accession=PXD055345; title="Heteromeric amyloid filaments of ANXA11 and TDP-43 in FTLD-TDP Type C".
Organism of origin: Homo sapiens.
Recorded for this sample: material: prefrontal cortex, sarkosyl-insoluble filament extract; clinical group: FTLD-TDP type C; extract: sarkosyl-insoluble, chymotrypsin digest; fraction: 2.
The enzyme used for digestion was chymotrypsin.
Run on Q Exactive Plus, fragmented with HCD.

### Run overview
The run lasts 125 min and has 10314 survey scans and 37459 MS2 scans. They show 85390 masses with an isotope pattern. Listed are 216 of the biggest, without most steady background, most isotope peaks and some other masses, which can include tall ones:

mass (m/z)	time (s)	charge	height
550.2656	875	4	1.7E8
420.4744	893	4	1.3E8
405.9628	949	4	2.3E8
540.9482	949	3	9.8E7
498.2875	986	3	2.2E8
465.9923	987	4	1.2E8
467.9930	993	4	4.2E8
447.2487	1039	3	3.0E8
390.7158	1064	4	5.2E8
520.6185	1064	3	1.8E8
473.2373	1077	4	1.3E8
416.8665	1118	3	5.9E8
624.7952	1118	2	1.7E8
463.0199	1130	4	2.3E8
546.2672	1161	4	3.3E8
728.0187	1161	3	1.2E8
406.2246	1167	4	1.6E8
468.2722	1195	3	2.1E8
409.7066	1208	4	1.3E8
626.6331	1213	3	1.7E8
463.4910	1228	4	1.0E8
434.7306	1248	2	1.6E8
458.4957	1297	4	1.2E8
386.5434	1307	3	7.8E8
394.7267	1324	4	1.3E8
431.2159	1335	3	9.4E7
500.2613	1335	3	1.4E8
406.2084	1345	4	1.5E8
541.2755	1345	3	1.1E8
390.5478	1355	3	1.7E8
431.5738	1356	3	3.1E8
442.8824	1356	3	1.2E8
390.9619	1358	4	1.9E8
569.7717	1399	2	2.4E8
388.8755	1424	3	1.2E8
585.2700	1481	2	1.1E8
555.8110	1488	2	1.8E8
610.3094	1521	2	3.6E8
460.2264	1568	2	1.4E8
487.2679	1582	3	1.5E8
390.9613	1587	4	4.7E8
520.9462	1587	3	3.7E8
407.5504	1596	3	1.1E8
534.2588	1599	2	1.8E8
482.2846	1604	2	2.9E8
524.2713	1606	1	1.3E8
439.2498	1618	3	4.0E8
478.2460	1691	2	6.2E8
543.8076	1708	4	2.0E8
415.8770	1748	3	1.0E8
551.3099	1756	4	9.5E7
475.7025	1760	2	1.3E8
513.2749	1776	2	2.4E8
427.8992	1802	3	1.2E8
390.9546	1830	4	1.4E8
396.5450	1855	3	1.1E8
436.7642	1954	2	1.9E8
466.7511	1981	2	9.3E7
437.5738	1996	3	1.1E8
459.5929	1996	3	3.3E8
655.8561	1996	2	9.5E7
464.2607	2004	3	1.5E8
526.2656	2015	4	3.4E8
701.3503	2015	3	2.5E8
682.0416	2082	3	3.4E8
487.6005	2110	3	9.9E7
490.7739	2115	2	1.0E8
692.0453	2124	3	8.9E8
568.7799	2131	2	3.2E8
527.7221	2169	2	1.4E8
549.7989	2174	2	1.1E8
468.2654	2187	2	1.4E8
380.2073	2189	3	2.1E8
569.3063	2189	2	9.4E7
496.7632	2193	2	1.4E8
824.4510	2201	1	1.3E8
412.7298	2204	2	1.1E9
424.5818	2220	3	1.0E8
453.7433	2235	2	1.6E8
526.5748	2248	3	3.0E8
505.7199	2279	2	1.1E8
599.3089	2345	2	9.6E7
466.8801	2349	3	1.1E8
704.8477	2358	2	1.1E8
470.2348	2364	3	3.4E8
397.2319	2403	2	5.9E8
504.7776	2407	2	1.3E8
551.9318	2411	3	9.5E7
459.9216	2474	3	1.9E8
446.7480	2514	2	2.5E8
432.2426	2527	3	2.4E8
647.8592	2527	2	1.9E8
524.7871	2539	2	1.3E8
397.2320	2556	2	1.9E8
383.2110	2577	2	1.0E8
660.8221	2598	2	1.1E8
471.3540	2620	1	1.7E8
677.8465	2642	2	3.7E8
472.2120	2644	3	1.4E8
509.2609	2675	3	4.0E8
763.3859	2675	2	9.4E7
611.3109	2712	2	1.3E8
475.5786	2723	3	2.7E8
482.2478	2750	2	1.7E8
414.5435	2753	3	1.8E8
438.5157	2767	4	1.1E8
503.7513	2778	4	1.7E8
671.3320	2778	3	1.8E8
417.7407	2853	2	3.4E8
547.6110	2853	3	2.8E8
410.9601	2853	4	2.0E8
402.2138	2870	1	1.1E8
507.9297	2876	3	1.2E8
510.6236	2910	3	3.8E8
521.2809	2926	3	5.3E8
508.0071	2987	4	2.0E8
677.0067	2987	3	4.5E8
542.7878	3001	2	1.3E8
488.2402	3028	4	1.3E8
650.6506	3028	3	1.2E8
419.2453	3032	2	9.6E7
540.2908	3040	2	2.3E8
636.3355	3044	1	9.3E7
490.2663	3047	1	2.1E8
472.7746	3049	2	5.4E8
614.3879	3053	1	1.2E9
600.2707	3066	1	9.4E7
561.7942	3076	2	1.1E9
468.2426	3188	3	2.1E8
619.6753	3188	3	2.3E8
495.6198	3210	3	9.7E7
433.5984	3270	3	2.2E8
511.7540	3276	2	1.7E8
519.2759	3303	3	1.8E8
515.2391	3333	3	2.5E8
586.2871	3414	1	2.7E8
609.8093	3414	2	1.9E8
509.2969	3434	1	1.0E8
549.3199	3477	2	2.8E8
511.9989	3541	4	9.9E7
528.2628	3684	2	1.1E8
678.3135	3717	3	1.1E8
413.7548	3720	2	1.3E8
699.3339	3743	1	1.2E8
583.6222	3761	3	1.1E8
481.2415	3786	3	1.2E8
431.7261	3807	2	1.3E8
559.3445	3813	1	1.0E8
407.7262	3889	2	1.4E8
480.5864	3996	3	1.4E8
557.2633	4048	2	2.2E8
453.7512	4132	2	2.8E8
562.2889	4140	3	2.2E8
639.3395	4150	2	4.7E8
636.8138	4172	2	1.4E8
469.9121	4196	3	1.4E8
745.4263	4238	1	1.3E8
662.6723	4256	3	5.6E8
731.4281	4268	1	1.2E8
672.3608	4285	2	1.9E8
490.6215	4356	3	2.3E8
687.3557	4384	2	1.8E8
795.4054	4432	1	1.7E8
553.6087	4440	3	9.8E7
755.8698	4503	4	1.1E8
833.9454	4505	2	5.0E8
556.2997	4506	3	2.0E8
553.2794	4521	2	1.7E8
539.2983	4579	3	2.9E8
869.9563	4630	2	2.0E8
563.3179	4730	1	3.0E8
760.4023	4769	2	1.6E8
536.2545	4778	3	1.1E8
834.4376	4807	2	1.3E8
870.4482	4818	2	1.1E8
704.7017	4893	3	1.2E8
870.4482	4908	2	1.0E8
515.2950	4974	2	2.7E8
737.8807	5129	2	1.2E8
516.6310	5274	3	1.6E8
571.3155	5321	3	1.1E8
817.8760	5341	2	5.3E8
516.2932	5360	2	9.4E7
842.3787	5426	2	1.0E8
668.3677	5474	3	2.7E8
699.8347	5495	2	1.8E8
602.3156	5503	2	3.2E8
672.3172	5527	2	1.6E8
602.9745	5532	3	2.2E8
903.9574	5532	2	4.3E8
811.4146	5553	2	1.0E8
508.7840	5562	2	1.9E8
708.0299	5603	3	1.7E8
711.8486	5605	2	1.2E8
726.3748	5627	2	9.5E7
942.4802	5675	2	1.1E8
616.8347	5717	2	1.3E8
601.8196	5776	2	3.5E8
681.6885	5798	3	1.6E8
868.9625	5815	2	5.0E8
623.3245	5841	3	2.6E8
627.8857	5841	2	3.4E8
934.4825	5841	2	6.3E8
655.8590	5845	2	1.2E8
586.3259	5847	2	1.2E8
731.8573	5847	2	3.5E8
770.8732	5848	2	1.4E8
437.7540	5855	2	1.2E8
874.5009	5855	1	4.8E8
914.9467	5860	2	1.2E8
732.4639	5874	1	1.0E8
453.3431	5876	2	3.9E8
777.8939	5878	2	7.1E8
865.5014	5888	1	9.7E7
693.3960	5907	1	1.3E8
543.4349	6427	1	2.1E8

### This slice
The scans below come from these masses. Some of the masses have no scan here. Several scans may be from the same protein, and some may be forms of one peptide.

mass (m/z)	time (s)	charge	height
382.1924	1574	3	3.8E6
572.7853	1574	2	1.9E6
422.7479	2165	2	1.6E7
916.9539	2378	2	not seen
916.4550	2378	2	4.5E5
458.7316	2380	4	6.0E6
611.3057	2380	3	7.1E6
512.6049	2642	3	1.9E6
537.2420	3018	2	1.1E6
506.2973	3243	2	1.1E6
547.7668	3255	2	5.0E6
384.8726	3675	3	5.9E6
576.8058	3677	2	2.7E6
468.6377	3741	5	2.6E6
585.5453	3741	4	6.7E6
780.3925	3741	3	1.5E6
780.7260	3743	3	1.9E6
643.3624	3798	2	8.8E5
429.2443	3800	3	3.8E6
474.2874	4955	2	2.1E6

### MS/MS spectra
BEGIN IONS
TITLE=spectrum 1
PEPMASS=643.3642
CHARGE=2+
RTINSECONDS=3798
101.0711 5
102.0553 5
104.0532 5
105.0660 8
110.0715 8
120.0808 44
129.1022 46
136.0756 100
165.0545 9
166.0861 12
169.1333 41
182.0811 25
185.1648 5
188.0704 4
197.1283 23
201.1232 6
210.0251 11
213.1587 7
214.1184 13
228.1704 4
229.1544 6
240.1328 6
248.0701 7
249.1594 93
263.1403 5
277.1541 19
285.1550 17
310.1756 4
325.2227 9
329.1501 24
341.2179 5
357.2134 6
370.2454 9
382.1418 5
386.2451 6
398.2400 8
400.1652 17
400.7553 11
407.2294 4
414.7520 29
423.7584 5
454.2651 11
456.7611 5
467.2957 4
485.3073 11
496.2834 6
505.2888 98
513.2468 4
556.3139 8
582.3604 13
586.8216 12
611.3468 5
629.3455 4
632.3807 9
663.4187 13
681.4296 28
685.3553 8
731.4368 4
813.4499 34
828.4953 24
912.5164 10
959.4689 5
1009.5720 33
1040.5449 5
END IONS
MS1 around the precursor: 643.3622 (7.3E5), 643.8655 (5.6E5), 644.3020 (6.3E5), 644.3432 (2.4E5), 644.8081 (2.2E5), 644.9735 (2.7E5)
Suggested sequence: LYPVKEKVFY, 99%
Peak identities: y1 182.0811, y2 329.1501, y4 556.3139, y5 685.3553, y6 813.4499, y6++ 407.2294, y7 912.5164, y7++ 456.7611, y8 1009.5720, y8++ 505.2888, y9++ 586.8216, b2 277.1541, y8-H2O++ 496.2834, a2 249.1594, internal PV-CO 169.1333, internal PV 197.1283, internal VK 228.1704, internal PVK 325.2227, internal VKE 357.2134, internal PVKE 454.2651, internal VKEK 485.3073, internal PVKEK 582.3604, internal PVKEKV 681.4296, E immonium 102.0553, F immonium 120.0808, Y immonium 136.0756

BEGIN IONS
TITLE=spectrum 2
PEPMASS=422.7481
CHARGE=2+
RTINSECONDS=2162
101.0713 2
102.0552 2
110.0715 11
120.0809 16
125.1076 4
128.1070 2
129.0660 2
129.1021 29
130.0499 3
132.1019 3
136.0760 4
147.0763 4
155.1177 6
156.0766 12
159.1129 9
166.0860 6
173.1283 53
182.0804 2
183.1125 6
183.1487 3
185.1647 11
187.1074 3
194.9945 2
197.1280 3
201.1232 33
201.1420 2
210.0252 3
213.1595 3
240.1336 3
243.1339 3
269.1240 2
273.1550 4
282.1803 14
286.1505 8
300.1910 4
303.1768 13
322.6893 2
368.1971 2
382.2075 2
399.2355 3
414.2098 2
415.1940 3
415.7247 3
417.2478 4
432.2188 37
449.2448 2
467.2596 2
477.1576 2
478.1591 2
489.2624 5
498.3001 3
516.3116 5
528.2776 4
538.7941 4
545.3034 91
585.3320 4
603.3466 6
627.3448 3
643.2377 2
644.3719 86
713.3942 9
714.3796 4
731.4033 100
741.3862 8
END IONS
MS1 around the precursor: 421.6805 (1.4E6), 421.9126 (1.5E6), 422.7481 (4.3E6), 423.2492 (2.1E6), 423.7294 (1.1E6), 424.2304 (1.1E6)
Suggested sequence: LSVLERQ, 95%
Peak identities: y1 147.0763, y2 303.1768, y3 432.2188, y4 545.3034, y4++ 273.1550, y5 644.3719, y5++ 322.6893, y6 731.4033, b2 201.1232, b3 300.1910, y1-H2O 129.0660, y1-NH3 130.0499, y2-NH3 286.1505, y3-H2O 414.2098, y3-NH3 415.1940, y4-NH3 528.2776, y5-NH3 627.3448, y6-H2O 713.3942, y6-NH3 714.3796, b2-H2O 183.1125, b3-H2O 282.1803, a2 173.1283, internal SV-CO 159.1129, internal VL-CO 185.1647, internal SV 187.1074, internal VL 213.1595, internal LE 243.1339, internal LER 399.2355, internal VLER 498.3001, Q immonium 101.0713, E immonium 102.0552

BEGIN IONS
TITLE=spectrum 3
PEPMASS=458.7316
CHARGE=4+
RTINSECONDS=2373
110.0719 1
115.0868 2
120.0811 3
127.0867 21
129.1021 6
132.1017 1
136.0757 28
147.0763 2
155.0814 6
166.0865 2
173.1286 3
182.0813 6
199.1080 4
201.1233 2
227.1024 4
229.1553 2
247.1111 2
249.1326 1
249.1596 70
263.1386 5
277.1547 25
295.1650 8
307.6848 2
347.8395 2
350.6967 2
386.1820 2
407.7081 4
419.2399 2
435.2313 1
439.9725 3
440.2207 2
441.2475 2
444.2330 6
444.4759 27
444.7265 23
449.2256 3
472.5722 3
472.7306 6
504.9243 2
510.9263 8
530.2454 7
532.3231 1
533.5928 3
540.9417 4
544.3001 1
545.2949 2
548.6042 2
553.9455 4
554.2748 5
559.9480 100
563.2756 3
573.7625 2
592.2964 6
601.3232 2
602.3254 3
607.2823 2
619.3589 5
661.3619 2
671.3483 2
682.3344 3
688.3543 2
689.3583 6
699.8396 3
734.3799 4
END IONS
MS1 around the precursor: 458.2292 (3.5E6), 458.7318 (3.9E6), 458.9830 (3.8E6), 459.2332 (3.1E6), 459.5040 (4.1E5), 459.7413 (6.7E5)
Suggested sequence: GPGTRSAAREDDSIRPF, 99%
Peak identities: y1 166.0865, y2 263.1386, y3 419.2399, y4 532.3231, y5 619.3589, y6 734.3799, y12++ 682.3344, y14+++ 540.9417, y15+++ 559.9480, y16+++ 592.2964, y16++++ 444.4759, b2 155.0814, b12++ 607.2823, y5-NH3 602.3254, a2 127.0867, F immonium 120.0811, y16++++ 13C 444.7265

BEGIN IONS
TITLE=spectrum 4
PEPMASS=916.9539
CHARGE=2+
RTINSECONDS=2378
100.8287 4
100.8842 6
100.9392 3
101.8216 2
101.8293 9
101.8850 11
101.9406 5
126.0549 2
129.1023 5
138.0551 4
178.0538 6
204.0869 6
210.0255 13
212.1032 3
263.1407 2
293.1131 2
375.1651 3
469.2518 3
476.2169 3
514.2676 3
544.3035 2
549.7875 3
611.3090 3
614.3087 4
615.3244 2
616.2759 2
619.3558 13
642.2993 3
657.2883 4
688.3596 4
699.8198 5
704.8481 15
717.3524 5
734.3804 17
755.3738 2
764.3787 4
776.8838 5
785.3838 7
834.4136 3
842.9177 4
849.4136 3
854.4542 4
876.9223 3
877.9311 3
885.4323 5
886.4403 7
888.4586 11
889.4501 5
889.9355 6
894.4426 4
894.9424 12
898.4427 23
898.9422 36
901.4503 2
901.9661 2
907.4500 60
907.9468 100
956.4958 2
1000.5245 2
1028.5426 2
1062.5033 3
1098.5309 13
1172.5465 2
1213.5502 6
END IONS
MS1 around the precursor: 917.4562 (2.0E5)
Suggested sequence: GPGTRSAAREDDSIRPF via the M+1 peak, 90%
Peak identities: y2 263.1407, y5 619.3558, y6 734.3804, y7 849.4136, b3 212.1032, b5 469.2518, b9 854.4542, b11 1098.5309, b12 1213.5502, b15++ 785.3838, y6-NH3 717.3524, b15-NH3++ 776.8838, p-H2O++ 907.4500, p-NH3++ 907.9468

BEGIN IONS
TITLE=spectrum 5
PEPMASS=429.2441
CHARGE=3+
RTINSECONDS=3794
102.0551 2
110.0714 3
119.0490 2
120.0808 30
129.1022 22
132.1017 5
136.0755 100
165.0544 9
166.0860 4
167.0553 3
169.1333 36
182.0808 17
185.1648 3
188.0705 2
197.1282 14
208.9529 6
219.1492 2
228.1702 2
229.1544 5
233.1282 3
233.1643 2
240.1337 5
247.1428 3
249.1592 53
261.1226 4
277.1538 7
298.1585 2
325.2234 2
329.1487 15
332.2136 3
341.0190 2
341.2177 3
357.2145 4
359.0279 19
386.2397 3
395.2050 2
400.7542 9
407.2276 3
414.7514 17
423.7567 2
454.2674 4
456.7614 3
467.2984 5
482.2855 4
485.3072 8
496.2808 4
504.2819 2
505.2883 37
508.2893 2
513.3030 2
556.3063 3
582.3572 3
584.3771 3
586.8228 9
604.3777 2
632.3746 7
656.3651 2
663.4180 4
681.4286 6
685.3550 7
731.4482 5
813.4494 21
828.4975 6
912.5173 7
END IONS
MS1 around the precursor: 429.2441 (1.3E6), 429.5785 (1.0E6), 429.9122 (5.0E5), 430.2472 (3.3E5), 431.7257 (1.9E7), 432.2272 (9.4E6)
Same neutral mass as scan 1, in a different charge state and at about the same time. Recurring here: that scan's y4, y5, y6, y6++, y7, y7++, y8++ and y9++.
Suggested sequence: LYPVKEKVFY, 99%
Peak identities: y1 182.0808, y2 329.1487, y4 556.3063, y5 685.3550, y6 813.4494, y6++ 407.2276, y7 912.5173, y7++ 456.7614, y8++ 505.2883, y9++ 586.8228, b2 277.1538, y8-H2O++ 496.2808, a2 249.1592, internal PV-CO 169.1333, internal PV 197.1282, internal VF-CO 219.1492, internal VK 228.1702, internal YP-CO 233.1282, internal VF 247.1428, internal YP 261.1226, internal PVK 325.2234, internal VKE 357.2145, internal KEK 386.2397, internal PVKE 454.2674, internal VKEK 485.3072, internal EKVF 504.2819, internal PVKEK 582.3572, internal PVKEKV 681.4286, E immonium 102.0551, F immonium 120.0808, Y immonium 136.0755

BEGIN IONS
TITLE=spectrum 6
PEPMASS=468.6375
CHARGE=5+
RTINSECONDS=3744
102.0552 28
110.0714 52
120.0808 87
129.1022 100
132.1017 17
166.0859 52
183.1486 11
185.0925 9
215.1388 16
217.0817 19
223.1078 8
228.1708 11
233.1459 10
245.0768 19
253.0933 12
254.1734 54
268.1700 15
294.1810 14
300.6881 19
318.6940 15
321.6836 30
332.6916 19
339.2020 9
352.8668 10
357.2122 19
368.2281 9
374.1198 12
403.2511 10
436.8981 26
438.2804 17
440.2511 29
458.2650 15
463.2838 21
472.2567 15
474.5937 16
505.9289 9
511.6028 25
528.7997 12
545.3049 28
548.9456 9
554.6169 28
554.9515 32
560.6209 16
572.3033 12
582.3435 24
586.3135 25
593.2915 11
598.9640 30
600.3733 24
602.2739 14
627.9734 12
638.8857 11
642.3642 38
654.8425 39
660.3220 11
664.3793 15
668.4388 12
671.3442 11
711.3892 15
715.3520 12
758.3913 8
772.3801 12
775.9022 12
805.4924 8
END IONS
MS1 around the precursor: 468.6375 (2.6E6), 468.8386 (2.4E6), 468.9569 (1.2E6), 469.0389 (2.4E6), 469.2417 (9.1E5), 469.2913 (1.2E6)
Suggested sequence: KVETSDEEIHDLHQRIDKF, 99%
Peak identities: y1 166.0859, y2 294.1810, y7++ 472.2567, y8++ 528.7997, y8+++ 352.8668, y9++ 586.3135, y10++ 654.8425, y10+++ 436.8981, y11++ 711.3892, y11+++ 474.5937, y12++ 775.9022, y13+++ 560.6209, y14+++ 598.9640, y15+++ 627.9734, b2 228.1708, b3 357.2122, b4 458.2650, b6 660.3220, b3-H2O 339.2020, b4-H2O 440.2511, internal DEE 374.1198, E immonium 102.0552, H immonium 110.0714, F immonium 120.0808

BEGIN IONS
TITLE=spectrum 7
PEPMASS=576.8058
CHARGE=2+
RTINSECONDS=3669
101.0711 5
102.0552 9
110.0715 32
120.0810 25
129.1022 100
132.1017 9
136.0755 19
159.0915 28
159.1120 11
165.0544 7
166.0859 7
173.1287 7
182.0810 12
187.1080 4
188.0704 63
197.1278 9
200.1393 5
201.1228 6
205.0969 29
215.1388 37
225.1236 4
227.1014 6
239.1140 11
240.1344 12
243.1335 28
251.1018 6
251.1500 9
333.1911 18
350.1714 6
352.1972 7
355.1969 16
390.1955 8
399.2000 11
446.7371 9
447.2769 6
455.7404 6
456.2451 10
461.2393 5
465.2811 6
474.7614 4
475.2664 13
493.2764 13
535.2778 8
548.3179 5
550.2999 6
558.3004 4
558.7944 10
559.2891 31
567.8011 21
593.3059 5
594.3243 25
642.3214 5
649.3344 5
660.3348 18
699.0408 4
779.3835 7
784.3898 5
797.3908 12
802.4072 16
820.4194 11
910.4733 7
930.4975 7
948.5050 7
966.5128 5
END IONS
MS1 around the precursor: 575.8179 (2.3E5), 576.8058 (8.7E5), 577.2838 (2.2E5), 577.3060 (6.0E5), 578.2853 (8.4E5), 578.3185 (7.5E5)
Suggested sequence: ELLHTPEKW, 99%
Peak identities: y1 205.0969, y2 333.1911, y4 559.2891, y5 660.3348, y6 797.3908, y6++ 399.2000, y7 910.4733, y7++ 455.7404, b2 243.1335, b4 493.2764, b5 594.3243, b7 820.4194, b8 948.5050, b8++ 474.7614, y5-H2O 642.3214, y6-H2O 779.3835, y6-H2O++ 390.1955, y7-H2O++ 446.7371, b2-H2O 225.1236, b4-H2O 475.2664, b7-H2O 802.4072, b8-H2O 930.4975, a1 102.0552, a2 215.1388, a4 465.2811, p-H2O++ 567.8011, internal PE 227.1014, internal HT 239.1140, internal LH 251.1500, internal LHT 352.1972, internal PEK 355.1969, internal TPEK 456.2451, H immonium 110.0715, W immonium 159.0915

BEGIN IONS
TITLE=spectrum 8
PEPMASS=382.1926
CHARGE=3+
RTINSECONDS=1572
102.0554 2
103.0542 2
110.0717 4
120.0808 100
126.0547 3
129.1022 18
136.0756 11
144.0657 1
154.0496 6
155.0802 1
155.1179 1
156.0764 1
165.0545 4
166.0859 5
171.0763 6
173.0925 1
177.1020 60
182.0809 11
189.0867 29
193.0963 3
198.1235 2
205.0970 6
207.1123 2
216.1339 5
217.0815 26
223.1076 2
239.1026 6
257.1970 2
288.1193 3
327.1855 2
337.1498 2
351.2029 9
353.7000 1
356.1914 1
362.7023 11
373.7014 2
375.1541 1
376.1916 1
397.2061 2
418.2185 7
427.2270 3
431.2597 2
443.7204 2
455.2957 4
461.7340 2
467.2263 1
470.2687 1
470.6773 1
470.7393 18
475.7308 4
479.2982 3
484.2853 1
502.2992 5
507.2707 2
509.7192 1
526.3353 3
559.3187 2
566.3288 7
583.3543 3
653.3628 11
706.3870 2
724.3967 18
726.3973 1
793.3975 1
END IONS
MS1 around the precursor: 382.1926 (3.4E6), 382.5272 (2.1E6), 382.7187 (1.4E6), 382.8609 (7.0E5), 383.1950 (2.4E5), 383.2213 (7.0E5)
Suggested sequence: GFSEASSKKGF, 99%
Peak identities: y1 166.0859, y2 223.1076, y3 351.2029, y4 479.2982, y5 566.3288, y6 653.3628, y6++ 327.1855, y7 724.3967, y7++ 362.7023, y8++ 427.2270, y9++ 470.7393, b2 205.0970, b9++ 461.7340, y7-H2O 706.3870, y7-H2O++ 353.7000, y8-H2O++ 418.2185, a2 177.1020, p-H2O+++ 376.1916, internal SE-CO 189.0867, internal SK-H2O 198.1235, internal SK 216.1339, internal SE 217.0815, internal KK 257.1970, internal SEA 288.1193, internal SSKK 431.2597, E immonium 102.0554, F immonium 120.0808

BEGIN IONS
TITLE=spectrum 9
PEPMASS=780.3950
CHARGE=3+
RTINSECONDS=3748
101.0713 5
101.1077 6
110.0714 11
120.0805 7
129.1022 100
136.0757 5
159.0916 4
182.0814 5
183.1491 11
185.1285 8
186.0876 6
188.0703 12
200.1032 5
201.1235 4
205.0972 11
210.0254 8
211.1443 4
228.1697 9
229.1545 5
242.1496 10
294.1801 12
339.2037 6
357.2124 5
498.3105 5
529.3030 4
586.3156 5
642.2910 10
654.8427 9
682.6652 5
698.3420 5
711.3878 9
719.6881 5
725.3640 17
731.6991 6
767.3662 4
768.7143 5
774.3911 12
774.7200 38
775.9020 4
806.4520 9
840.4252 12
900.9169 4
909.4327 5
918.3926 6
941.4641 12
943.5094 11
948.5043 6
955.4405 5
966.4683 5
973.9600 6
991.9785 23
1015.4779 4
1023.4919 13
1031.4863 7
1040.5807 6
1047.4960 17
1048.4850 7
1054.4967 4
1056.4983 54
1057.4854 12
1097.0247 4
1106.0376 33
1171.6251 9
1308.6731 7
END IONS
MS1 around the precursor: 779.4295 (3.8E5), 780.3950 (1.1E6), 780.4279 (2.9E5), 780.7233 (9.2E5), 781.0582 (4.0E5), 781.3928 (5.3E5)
The same neutral mass as scan 6, in a different charge state and at about the same time. Shared peaks include scan 6's b2, b3, y2, y9++, y10++, y11++ and y12++.
Suggested sequence: KVETSDEEIHDLHQRIDKF, 99%
Peak identities: y2 294.1801, y6 806.4520, y7 943.5094, y9 1171.6251, y9++ 586.3156, y10 1308.6731, y10++ 654.8427, y11++ 711.3878, y12++ 775.9020, y13++ 840.4252, y15++ 941.4641, y16++ 991.9785, y17++ 1056.4983, y18++ 1106.0376, b2 228.1697, b3 357.2124, b8 918.3926, b9 1031.4863, b11++ 642.2910, b13++ 767.3662, b15++ 909.4327, b17++ 1023.4919, y17-H2O++ 1047.4960, y18-H2O++ 1097.0247, b2-NH3 211.1443, b3-H2O 339.2037, b15-NH3++ 900.9169, a1 101.1077, p-H2O+++ 774.3911, p-NH3+++ 774.7200, Q immonium 101.0713, H immonium 110.0714, F immonium 120.0805

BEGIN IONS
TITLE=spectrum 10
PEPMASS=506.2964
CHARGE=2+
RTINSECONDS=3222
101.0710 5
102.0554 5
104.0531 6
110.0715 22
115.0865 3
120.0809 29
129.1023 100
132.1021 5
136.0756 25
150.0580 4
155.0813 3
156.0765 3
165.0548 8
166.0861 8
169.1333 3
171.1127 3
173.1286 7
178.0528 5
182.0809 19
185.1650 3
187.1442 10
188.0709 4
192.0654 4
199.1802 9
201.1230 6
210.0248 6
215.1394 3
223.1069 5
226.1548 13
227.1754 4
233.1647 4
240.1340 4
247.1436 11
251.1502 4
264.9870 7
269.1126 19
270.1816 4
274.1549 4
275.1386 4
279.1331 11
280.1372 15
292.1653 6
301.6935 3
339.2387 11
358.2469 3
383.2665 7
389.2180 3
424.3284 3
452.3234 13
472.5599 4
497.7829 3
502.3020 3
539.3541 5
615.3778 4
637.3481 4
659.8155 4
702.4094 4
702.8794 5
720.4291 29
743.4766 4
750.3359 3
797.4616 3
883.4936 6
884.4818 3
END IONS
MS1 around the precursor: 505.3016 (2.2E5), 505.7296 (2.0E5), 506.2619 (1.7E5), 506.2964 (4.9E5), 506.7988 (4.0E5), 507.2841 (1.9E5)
Suggested sequence: KYPKLISY, 90%
Peak identities: y1 182.0809, y2 269.1126, y6 720.4291, y7 883.4936, b2 292.1653, b3 389.2180, b6 743.4766, b2-H2O 274.1549, b2-NH3 275.1386, p-NH3++ 497.7829, internal PKL 339.2387, internal PKLI 452.3234, internal YPKL 502.3020, internal PKLIS 539.3541, Y immonium 136.0756

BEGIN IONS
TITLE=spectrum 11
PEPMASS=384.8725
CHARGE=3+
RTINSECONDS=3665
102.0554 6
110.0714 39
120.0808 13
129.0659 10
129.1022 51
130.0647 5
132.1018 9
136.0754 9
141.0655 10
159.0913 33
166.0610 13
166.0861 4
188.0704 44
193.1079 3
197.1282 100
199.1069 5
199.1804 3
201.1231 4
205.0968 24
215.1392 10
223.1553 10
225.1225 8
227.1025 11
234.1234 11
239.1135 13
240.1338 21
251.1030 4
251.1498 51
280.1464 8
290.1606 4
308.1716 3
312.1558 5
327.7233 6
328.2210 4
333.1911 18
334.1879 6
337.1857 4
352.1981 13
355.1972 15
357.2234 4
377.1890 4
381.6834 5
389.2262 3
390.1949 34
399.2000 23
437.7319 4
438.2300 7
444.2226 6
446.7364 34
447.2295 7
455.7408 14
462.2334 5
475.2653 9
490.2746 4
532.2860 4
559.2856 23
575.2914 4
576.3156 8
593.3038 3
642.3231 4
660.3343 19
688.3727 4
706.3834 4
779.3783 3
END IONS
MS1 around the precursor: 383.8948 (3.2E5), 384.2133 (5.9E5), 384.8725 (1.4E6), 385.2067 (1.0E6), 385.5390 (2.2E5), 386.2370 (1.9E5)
The same neutral mass as scan 7, in a different charge state and at about the same time. Shared peaks include that scan's y1, y2, y4, y5, y6++ and y7++.
Suggested sequence: ELLHTPEKW, 99%
Peak identities: y1 205.0968, y2 333.1911, y3 462.2334, y4 559.2856, y4++ 280.1464, y5 660.3343, y6++ 399.2000, y7++ 455.7408, y3-H2O 444.2226, y5-H2O 642.3231, y6-H2O 779.3783, y6-H2O++ 390.1949, y7-H2O++ 446.7364, y7-NH3++ 447.2295, b2-H2O 225.1225, b4-H2O 475.2653, b5-H2O 576.3156, b6-H2O++ 337.1857, a1 102.0554, a2 215.1392, a3 328.2210, internal TP 199.1069, internal LH-CO 223.1553, internal PE 227.1025, internal HT 239.1135, internal LH 251.1498, internal LHT-H2O 334.1879, internal LHT 352.1981, internal PEK 355.1972, H immonium 110.0714, W immonium 159.0913

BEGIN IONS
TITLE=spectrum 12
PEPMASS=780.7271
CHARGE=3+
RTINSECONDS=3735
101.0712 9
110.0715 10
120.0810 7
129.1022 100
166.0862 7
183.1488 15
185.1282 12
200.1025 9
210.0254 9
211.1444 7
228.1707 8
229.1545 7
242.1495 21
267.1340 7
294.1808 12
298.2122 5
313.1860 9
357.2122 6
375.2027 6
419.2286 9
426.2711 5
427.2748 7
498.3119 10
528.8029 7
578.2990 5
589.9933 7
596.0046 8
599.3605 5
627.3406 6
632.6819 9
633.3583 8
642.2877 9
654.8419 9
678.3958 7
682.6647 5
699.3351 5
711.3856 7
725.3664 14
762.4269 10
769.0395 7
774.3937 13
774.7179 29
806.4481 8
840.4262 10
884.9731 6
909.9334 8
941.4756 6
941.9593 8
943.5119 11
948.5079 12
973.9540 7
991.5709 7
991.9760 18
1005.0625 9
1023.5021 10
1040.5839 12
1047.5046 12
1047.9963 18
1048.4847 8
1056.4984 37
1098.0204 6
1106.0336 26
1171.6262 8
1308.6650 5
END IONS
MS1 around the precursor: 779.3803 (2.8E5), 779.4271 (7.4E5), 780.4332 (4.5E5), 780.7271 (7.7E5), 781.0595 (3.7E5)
Suggested sequence: KVETSDEEIHDLHQRIDKF via the M+1 peak, 99%
Peak identities: y1 166.0862, y2 294.1808, y5 678.3958, y6 806.4481, y7 943.5119, y8++ 528.8029, y9 1171.6262, y10 1308.6650, y10++ 654.8419, y11++ 711.3856, y13++ 840.4262, y16++ 991.9760, y17++ 1056.4984, y18++ 1106.0336, b2 228.1707, b3 357.2122, b11++ 642.2877, b17++ 1023.5021, y17-H2O++ 1047.5046, y17-NH3++ 1047.9963, b2-NH3 211.1444, p-H2O+++ 774.3937, p-NH3+++ 774.7179, Q immonium 101.0712, H immonium 110.0715, F immonium 120.0810

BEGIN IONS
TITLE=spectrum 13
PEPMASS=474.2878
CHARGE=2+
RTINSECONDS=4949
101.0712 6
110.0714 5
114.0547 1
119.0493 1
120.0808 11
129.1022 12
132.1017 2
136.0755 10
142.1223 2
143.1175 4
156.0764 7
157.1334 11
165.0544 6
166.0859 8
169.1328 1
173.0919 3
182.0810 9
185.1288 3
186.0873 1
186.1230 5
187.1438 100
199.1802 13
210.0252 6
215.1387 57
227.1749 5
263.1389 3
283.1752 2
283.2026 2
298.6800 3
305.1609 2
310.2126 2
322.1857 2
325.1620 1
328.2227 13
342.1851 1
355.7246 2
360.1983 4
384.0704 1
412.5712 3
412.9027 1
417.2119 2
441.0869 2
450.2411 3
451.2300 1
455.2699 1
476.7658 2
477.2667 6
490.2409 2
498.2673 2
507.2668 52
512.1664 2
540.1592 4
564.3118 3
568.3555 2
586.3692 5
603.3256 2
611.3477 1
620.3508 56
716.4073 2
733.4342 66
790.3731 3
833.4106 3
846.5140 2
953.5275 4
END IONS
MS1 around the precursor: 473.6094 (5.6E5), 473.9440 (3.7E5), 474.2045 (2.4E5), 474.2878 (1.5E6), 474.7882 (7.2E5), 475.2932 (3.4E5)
Suggested sequence: TLLLGQRF, 99%
Peak identities: y1 166.0859, y2 322.1857, y3 450.2411, y4 507.2668, y5 620.3508, y6 733.4342, y7 846.5140, b2 215.1387, b3 328.2227, y2-NH3 305.1609, y4-NH3 490.2409, y5-NH3 603.3256, y6-NH3 716.4073, b3-H2O 310.2126, a2 187.1438, internal GQ 186.0873, internal LL-CO 199.1802, internal LL 227.1749, internal GQR 342.1851, internal LGQR 455.2699, Q immonium 101.0712, F immonium 120.0808

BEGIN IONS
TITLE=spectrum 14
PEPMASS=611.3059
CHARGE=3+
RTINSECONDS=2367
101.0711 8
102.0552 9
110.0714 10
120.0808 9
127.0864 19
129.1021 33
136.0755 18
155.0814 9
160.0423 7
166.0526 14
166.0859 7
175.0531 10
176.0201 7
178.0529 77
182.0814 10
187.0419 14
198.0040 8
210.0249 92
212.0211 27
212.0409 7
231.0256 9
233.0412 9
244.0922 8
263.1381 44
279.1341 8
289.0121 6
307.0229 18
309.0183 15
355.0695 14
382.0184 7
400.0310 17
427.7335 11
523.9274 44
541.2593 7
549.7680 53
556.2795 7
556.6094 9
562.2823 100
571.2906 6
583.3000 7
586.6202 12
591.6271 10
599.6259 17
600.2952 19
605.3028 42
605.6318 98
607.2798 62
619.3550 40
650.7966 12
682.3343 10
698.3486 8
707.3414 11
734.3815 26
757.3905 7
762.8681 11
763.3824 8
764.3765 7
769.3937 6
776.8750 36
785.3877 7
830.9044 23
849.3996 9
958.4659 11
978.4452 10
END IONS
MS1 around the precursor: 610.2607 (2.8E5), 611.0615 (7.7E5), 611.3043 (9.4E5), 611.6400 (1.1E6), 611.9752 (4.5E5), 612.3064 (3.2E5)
The same neutral mass as scan 3, at another charge and at about the same time. Shared peaks include scan 3's b2, b12++, y1, y2, y5, y6 and y12++.
Suggested sequence: GPGTRSAAREDDSIRPF, 99%
Peak identities: y1 166.0859, y2 263.1381, y5 619.3550, y6 734.3815, y7 849.3996, y8 978.4452, y12++ 682.3343, b2 155.0814, b6 556.2795, b8 698.3486, b9++ 427.7335, b11++ 549.7680, b12++ 607.2798, b13++ 650.7966, b14++ 707.3414, b15++ 785.3877, y15-NH3++ 830.9044, b11-NH3++ 541.2593, b15-NH3++ 776.8750, a2 127.0864, p-H2O+++ 605.3028, p-NH3+++ 605.6318, E immonium 102.0552, F immonium 120.0808

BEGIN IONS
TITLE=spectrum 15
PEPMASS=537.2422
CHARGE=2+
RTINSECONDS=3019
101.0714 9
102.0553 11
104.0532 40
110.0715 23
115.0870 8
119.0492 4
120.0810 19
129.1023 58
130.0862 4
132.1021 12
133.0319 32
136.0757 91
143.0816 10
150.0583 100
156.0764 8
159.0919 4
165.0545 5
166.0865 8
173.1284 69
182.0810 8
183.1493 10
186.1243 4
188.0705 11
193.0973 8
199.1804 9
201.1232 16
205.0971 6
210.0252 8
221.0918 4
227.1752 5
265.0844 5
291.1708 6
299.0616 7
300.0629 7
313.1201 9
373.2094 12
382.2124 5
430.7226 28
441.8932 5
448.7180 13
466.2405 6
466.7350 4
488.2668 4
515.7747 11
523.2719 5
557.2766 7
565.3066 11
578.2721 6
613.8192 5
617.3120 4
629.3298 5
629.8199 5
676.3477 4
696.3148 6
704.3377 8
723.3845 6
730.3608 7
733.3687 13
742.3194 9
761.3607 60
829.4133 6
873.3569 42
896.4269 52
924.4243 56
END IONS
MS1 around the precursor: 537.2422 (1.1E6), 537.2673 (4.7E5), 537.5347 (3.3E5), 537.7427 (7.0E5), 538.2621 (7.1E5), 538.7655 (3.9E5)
Suggested sequence: SLMRESGYM, 99%
Peak identities: y1 150.0583, y2 313.1201, y6 742.3194, y7 873.3569, b2 201.1232, b4 488.2668, b5 617.3120, b6 704.3377, b7 761.3607, b8 924.4243, a2 173.1284, a6 676.3477, a7 733.3687, a8 896.4269, internal GY-CO 193.0973, internal GY 221.0918, E immonium 102.0553, M immonium 104.0532, Y immonium 136.0757

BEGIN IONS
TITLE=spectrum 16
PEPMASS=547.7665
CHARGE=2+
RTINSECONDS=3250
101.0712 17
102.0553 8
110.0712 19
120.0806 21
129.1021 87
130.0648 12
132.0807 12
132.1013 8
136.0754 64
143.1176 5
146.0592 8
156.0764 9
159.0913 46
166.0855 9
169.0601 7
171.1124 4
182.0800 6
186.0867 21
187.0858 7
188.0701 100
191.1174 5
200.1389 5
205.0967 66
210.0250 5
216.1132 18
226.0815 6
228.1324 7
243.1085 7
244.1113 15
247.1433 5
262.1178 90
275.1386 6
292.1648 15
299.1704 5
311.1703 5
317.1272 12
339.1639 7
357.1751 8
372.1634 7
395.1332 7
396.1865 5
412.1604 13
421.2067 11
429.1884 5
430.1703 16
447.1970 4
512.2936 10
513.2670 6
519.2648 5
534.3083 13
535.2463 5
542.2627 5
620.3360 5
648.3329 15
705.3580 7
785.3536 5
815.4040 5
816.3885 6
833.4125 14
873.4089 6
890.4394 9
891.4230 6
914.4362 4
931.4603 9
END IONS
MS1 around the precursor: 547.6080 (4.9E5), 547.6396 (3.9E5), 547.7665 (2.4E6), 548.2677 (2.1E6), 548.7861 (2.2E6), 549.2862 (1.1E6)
Suggested sequence: YKENLGQGW, 99%
Peak identities: y1 205.0967, y2 262.1178, y4 447.1970, y8 931.4603, b2 292.1648, b3 421.2067, b4 535.2463, b5 648.3329, b6 705.3580, b7 833.4125, b8 890.4394, y1-H2O 187.0858, y3-H2O 372.1634, y4-H2O 429.1884, y4-NH3 430.1703, y7-H2O 785.3536, y8-NH3 914.4362, b2-NH3 275.1386, b7-H2O 815.4040, b7-NH3 816.3885, b8-NH3 873.4089, a5 620.3360, internal LG-CO 143.1176, internal LG 171.1124, internal GQ 186.0867, internal NL-CO 200.1389, internal NL 228.1324, internal GQG 243.1085, internal LGQ 299.1704, internal ENL-H2O 339.1639, internal ENL 357.1751, Q immonium 101.0712, E immonium 102.0553, Y immonium 136.0754, W immonium 159.0913

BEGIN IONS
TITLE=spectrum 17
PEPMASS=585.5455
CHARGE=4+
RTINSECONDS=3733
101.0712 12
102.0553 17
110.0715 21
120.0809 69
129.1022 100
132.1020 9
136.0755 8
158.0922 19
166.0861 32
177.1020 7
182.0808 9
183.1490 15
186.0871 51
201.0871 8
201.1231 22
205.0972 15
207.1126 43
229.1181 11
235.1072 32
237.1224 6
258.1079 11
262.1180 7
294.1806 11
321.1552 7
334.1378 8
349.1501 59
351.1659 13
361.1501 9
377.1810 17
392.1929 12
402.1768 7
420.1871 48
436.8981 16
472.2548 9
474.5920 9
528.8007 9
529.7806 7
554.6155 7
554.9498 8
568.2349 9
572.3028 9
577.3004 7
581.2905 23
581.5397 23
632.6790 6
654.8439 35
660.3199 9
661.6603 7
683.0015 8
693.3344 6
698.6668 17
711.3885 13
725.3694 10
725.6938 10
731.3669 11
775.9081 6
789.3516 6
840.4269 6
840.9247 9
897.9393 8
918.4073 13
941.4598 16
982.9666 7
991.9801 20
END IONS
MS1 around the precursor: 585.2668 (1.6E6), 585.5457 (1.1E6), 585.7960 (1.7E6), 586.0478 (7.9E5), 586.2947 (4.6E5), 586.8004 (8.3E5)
The same neutral mass as scan 6, at another charge and at about the same time. Recurring here: scan 6's y2, y7++, y8++, y10++, y10+++, y11++, y11+++ and y12++.
Suggested sequence: KVETSDEEIHDLHQRIDKF, 99%
Peak identities: y1 166.0861, y2 294.1806, y7++ 472.2548, y8++ 528.8007, y10++ 654.8439, y10+++ 436.8981, y11++ 711.3885, y11+++ 474.5920, y12++ 775.9081, y13++ 840.4269, y14++ 897.9393, y15++ 941.4598, y16++ 991.9801, y16+++ 661.6603, b6 660.3199, b8 918.4073, b18+++ 725.3694, y16-H2O++ 982.9666, p-NH3++++ 581.2905, Q immonium 101.0712, E immonium 102.0553, H immonium 110.0715, F immonium 120.0809, p-NH3++++ 13C 581.5397, y13++ 13C 840.9247

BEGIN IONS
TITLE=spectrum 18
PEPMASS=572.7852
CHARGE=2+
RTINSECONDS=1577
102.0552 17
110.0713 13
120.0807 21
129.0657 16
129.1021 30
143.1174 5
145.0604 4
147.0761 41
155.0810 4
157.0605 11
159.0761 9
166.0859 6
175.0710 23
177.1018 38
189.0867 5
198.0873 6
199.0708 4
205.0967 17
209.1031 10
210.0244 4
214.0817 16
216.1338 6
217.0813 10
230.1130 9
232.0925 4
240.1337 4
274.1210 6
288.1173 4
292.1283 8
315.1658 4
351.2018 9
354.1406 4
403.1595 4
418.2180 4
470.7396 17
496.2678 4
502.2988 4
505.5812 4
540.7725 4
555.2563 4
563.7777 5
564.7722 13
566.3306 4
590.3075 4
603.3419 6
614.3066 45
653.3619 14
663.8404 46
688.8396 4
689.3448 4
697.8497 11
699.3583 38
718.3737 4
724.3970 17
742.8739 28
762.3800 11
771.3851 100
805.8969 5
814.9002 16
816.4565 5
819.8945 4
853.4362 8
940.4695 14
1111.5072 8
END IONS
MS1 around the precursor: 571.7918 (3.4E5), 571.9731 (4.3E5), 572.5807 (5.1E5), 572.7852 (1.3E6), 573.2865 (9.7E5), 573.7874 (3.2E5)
The same neutral mass as scan 8, at another charge and at about the same time. Recurring here: that scan's b2, y1, y3, y5, y6, y7 and y9++.
Suggested sequence: GFSEASSKKGF, 99%
Peak identities: y1 166.0859, y3 351.2018, y5 566.3306, y6 653.3619, y7 724.3970, y8 853.4362, y9 940.4695, y9++ 470.7396, b2 205.0967, b3 292.1283, y8-H2O++ 418.2180, b3-H2O 274.1210, b4-H2O 403.1595, a2 177.1018, p-H2O++ 563.7777, internal SEA 288.1173, E immonium 102.0552, F immonium 120.0807

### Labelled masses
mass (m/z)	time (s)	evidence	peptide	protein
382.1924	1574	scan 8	GFSEASSKKGF	EPHX1
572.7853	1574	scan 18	GFSEASSKKGF	EPHX1
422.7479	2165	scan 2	LSVLERQ	EPHX1 (or a close relative)
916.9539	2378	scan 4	GPGTRSAAREDDSIRPF via the M+1 peak	EPHX1
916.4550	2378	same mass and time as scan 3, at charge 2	GPGTRSAAREDDSIRPF	EPHX1
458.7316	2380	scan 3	GPGTRSAAREDDSIRPF	EPHX1
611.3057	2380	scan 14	GPGTRSAAREDDSIRPF	EPHX1
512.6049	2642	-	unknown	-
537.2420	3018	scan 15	SLMRESGYM	EPHX1
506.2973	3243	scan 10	KYPKLISY	EPHX1
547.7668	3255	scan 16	YKENLGQGW	EPHX1
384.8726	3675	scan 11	ELLHTPEKW	EPHX1
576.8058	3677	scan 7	ELLHTPEKW	EPHX1
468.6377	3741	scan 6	KVETSDEEIHDLHQRIDKF	EPHX1
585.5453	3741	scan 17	KVETSDEEIHDLHQRIDKF	EPHX1
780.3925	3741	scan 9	KVETSDEEIHDLHQRIDKF	EPHX1
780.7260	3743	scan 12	KVETSDEEIHDLHQRIDKF via the M+1 peak	EPHX1
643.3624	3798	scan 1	LYPVKEKVFY	EPHX1
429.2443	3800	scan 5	LYPVKEKVFY	EPHX1
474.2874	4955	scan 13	TLLLGQRF	EPHX1

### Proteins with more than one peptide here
- Scans 1, 2, 3, 4, 5, 6, 7, 8, 9, 10, 11, 12, 13, 14, 15, 16, 17 and 18: 10 peptides of Epoxide hydrolase 1 (EPHX1, P07099). These scans cover residues 35-70, 189-199, 261-268, 282-300, 374-382, 404-412, 416-423 and 449-455 of its 455 residues. 1 of the peptides could also come from a close relative.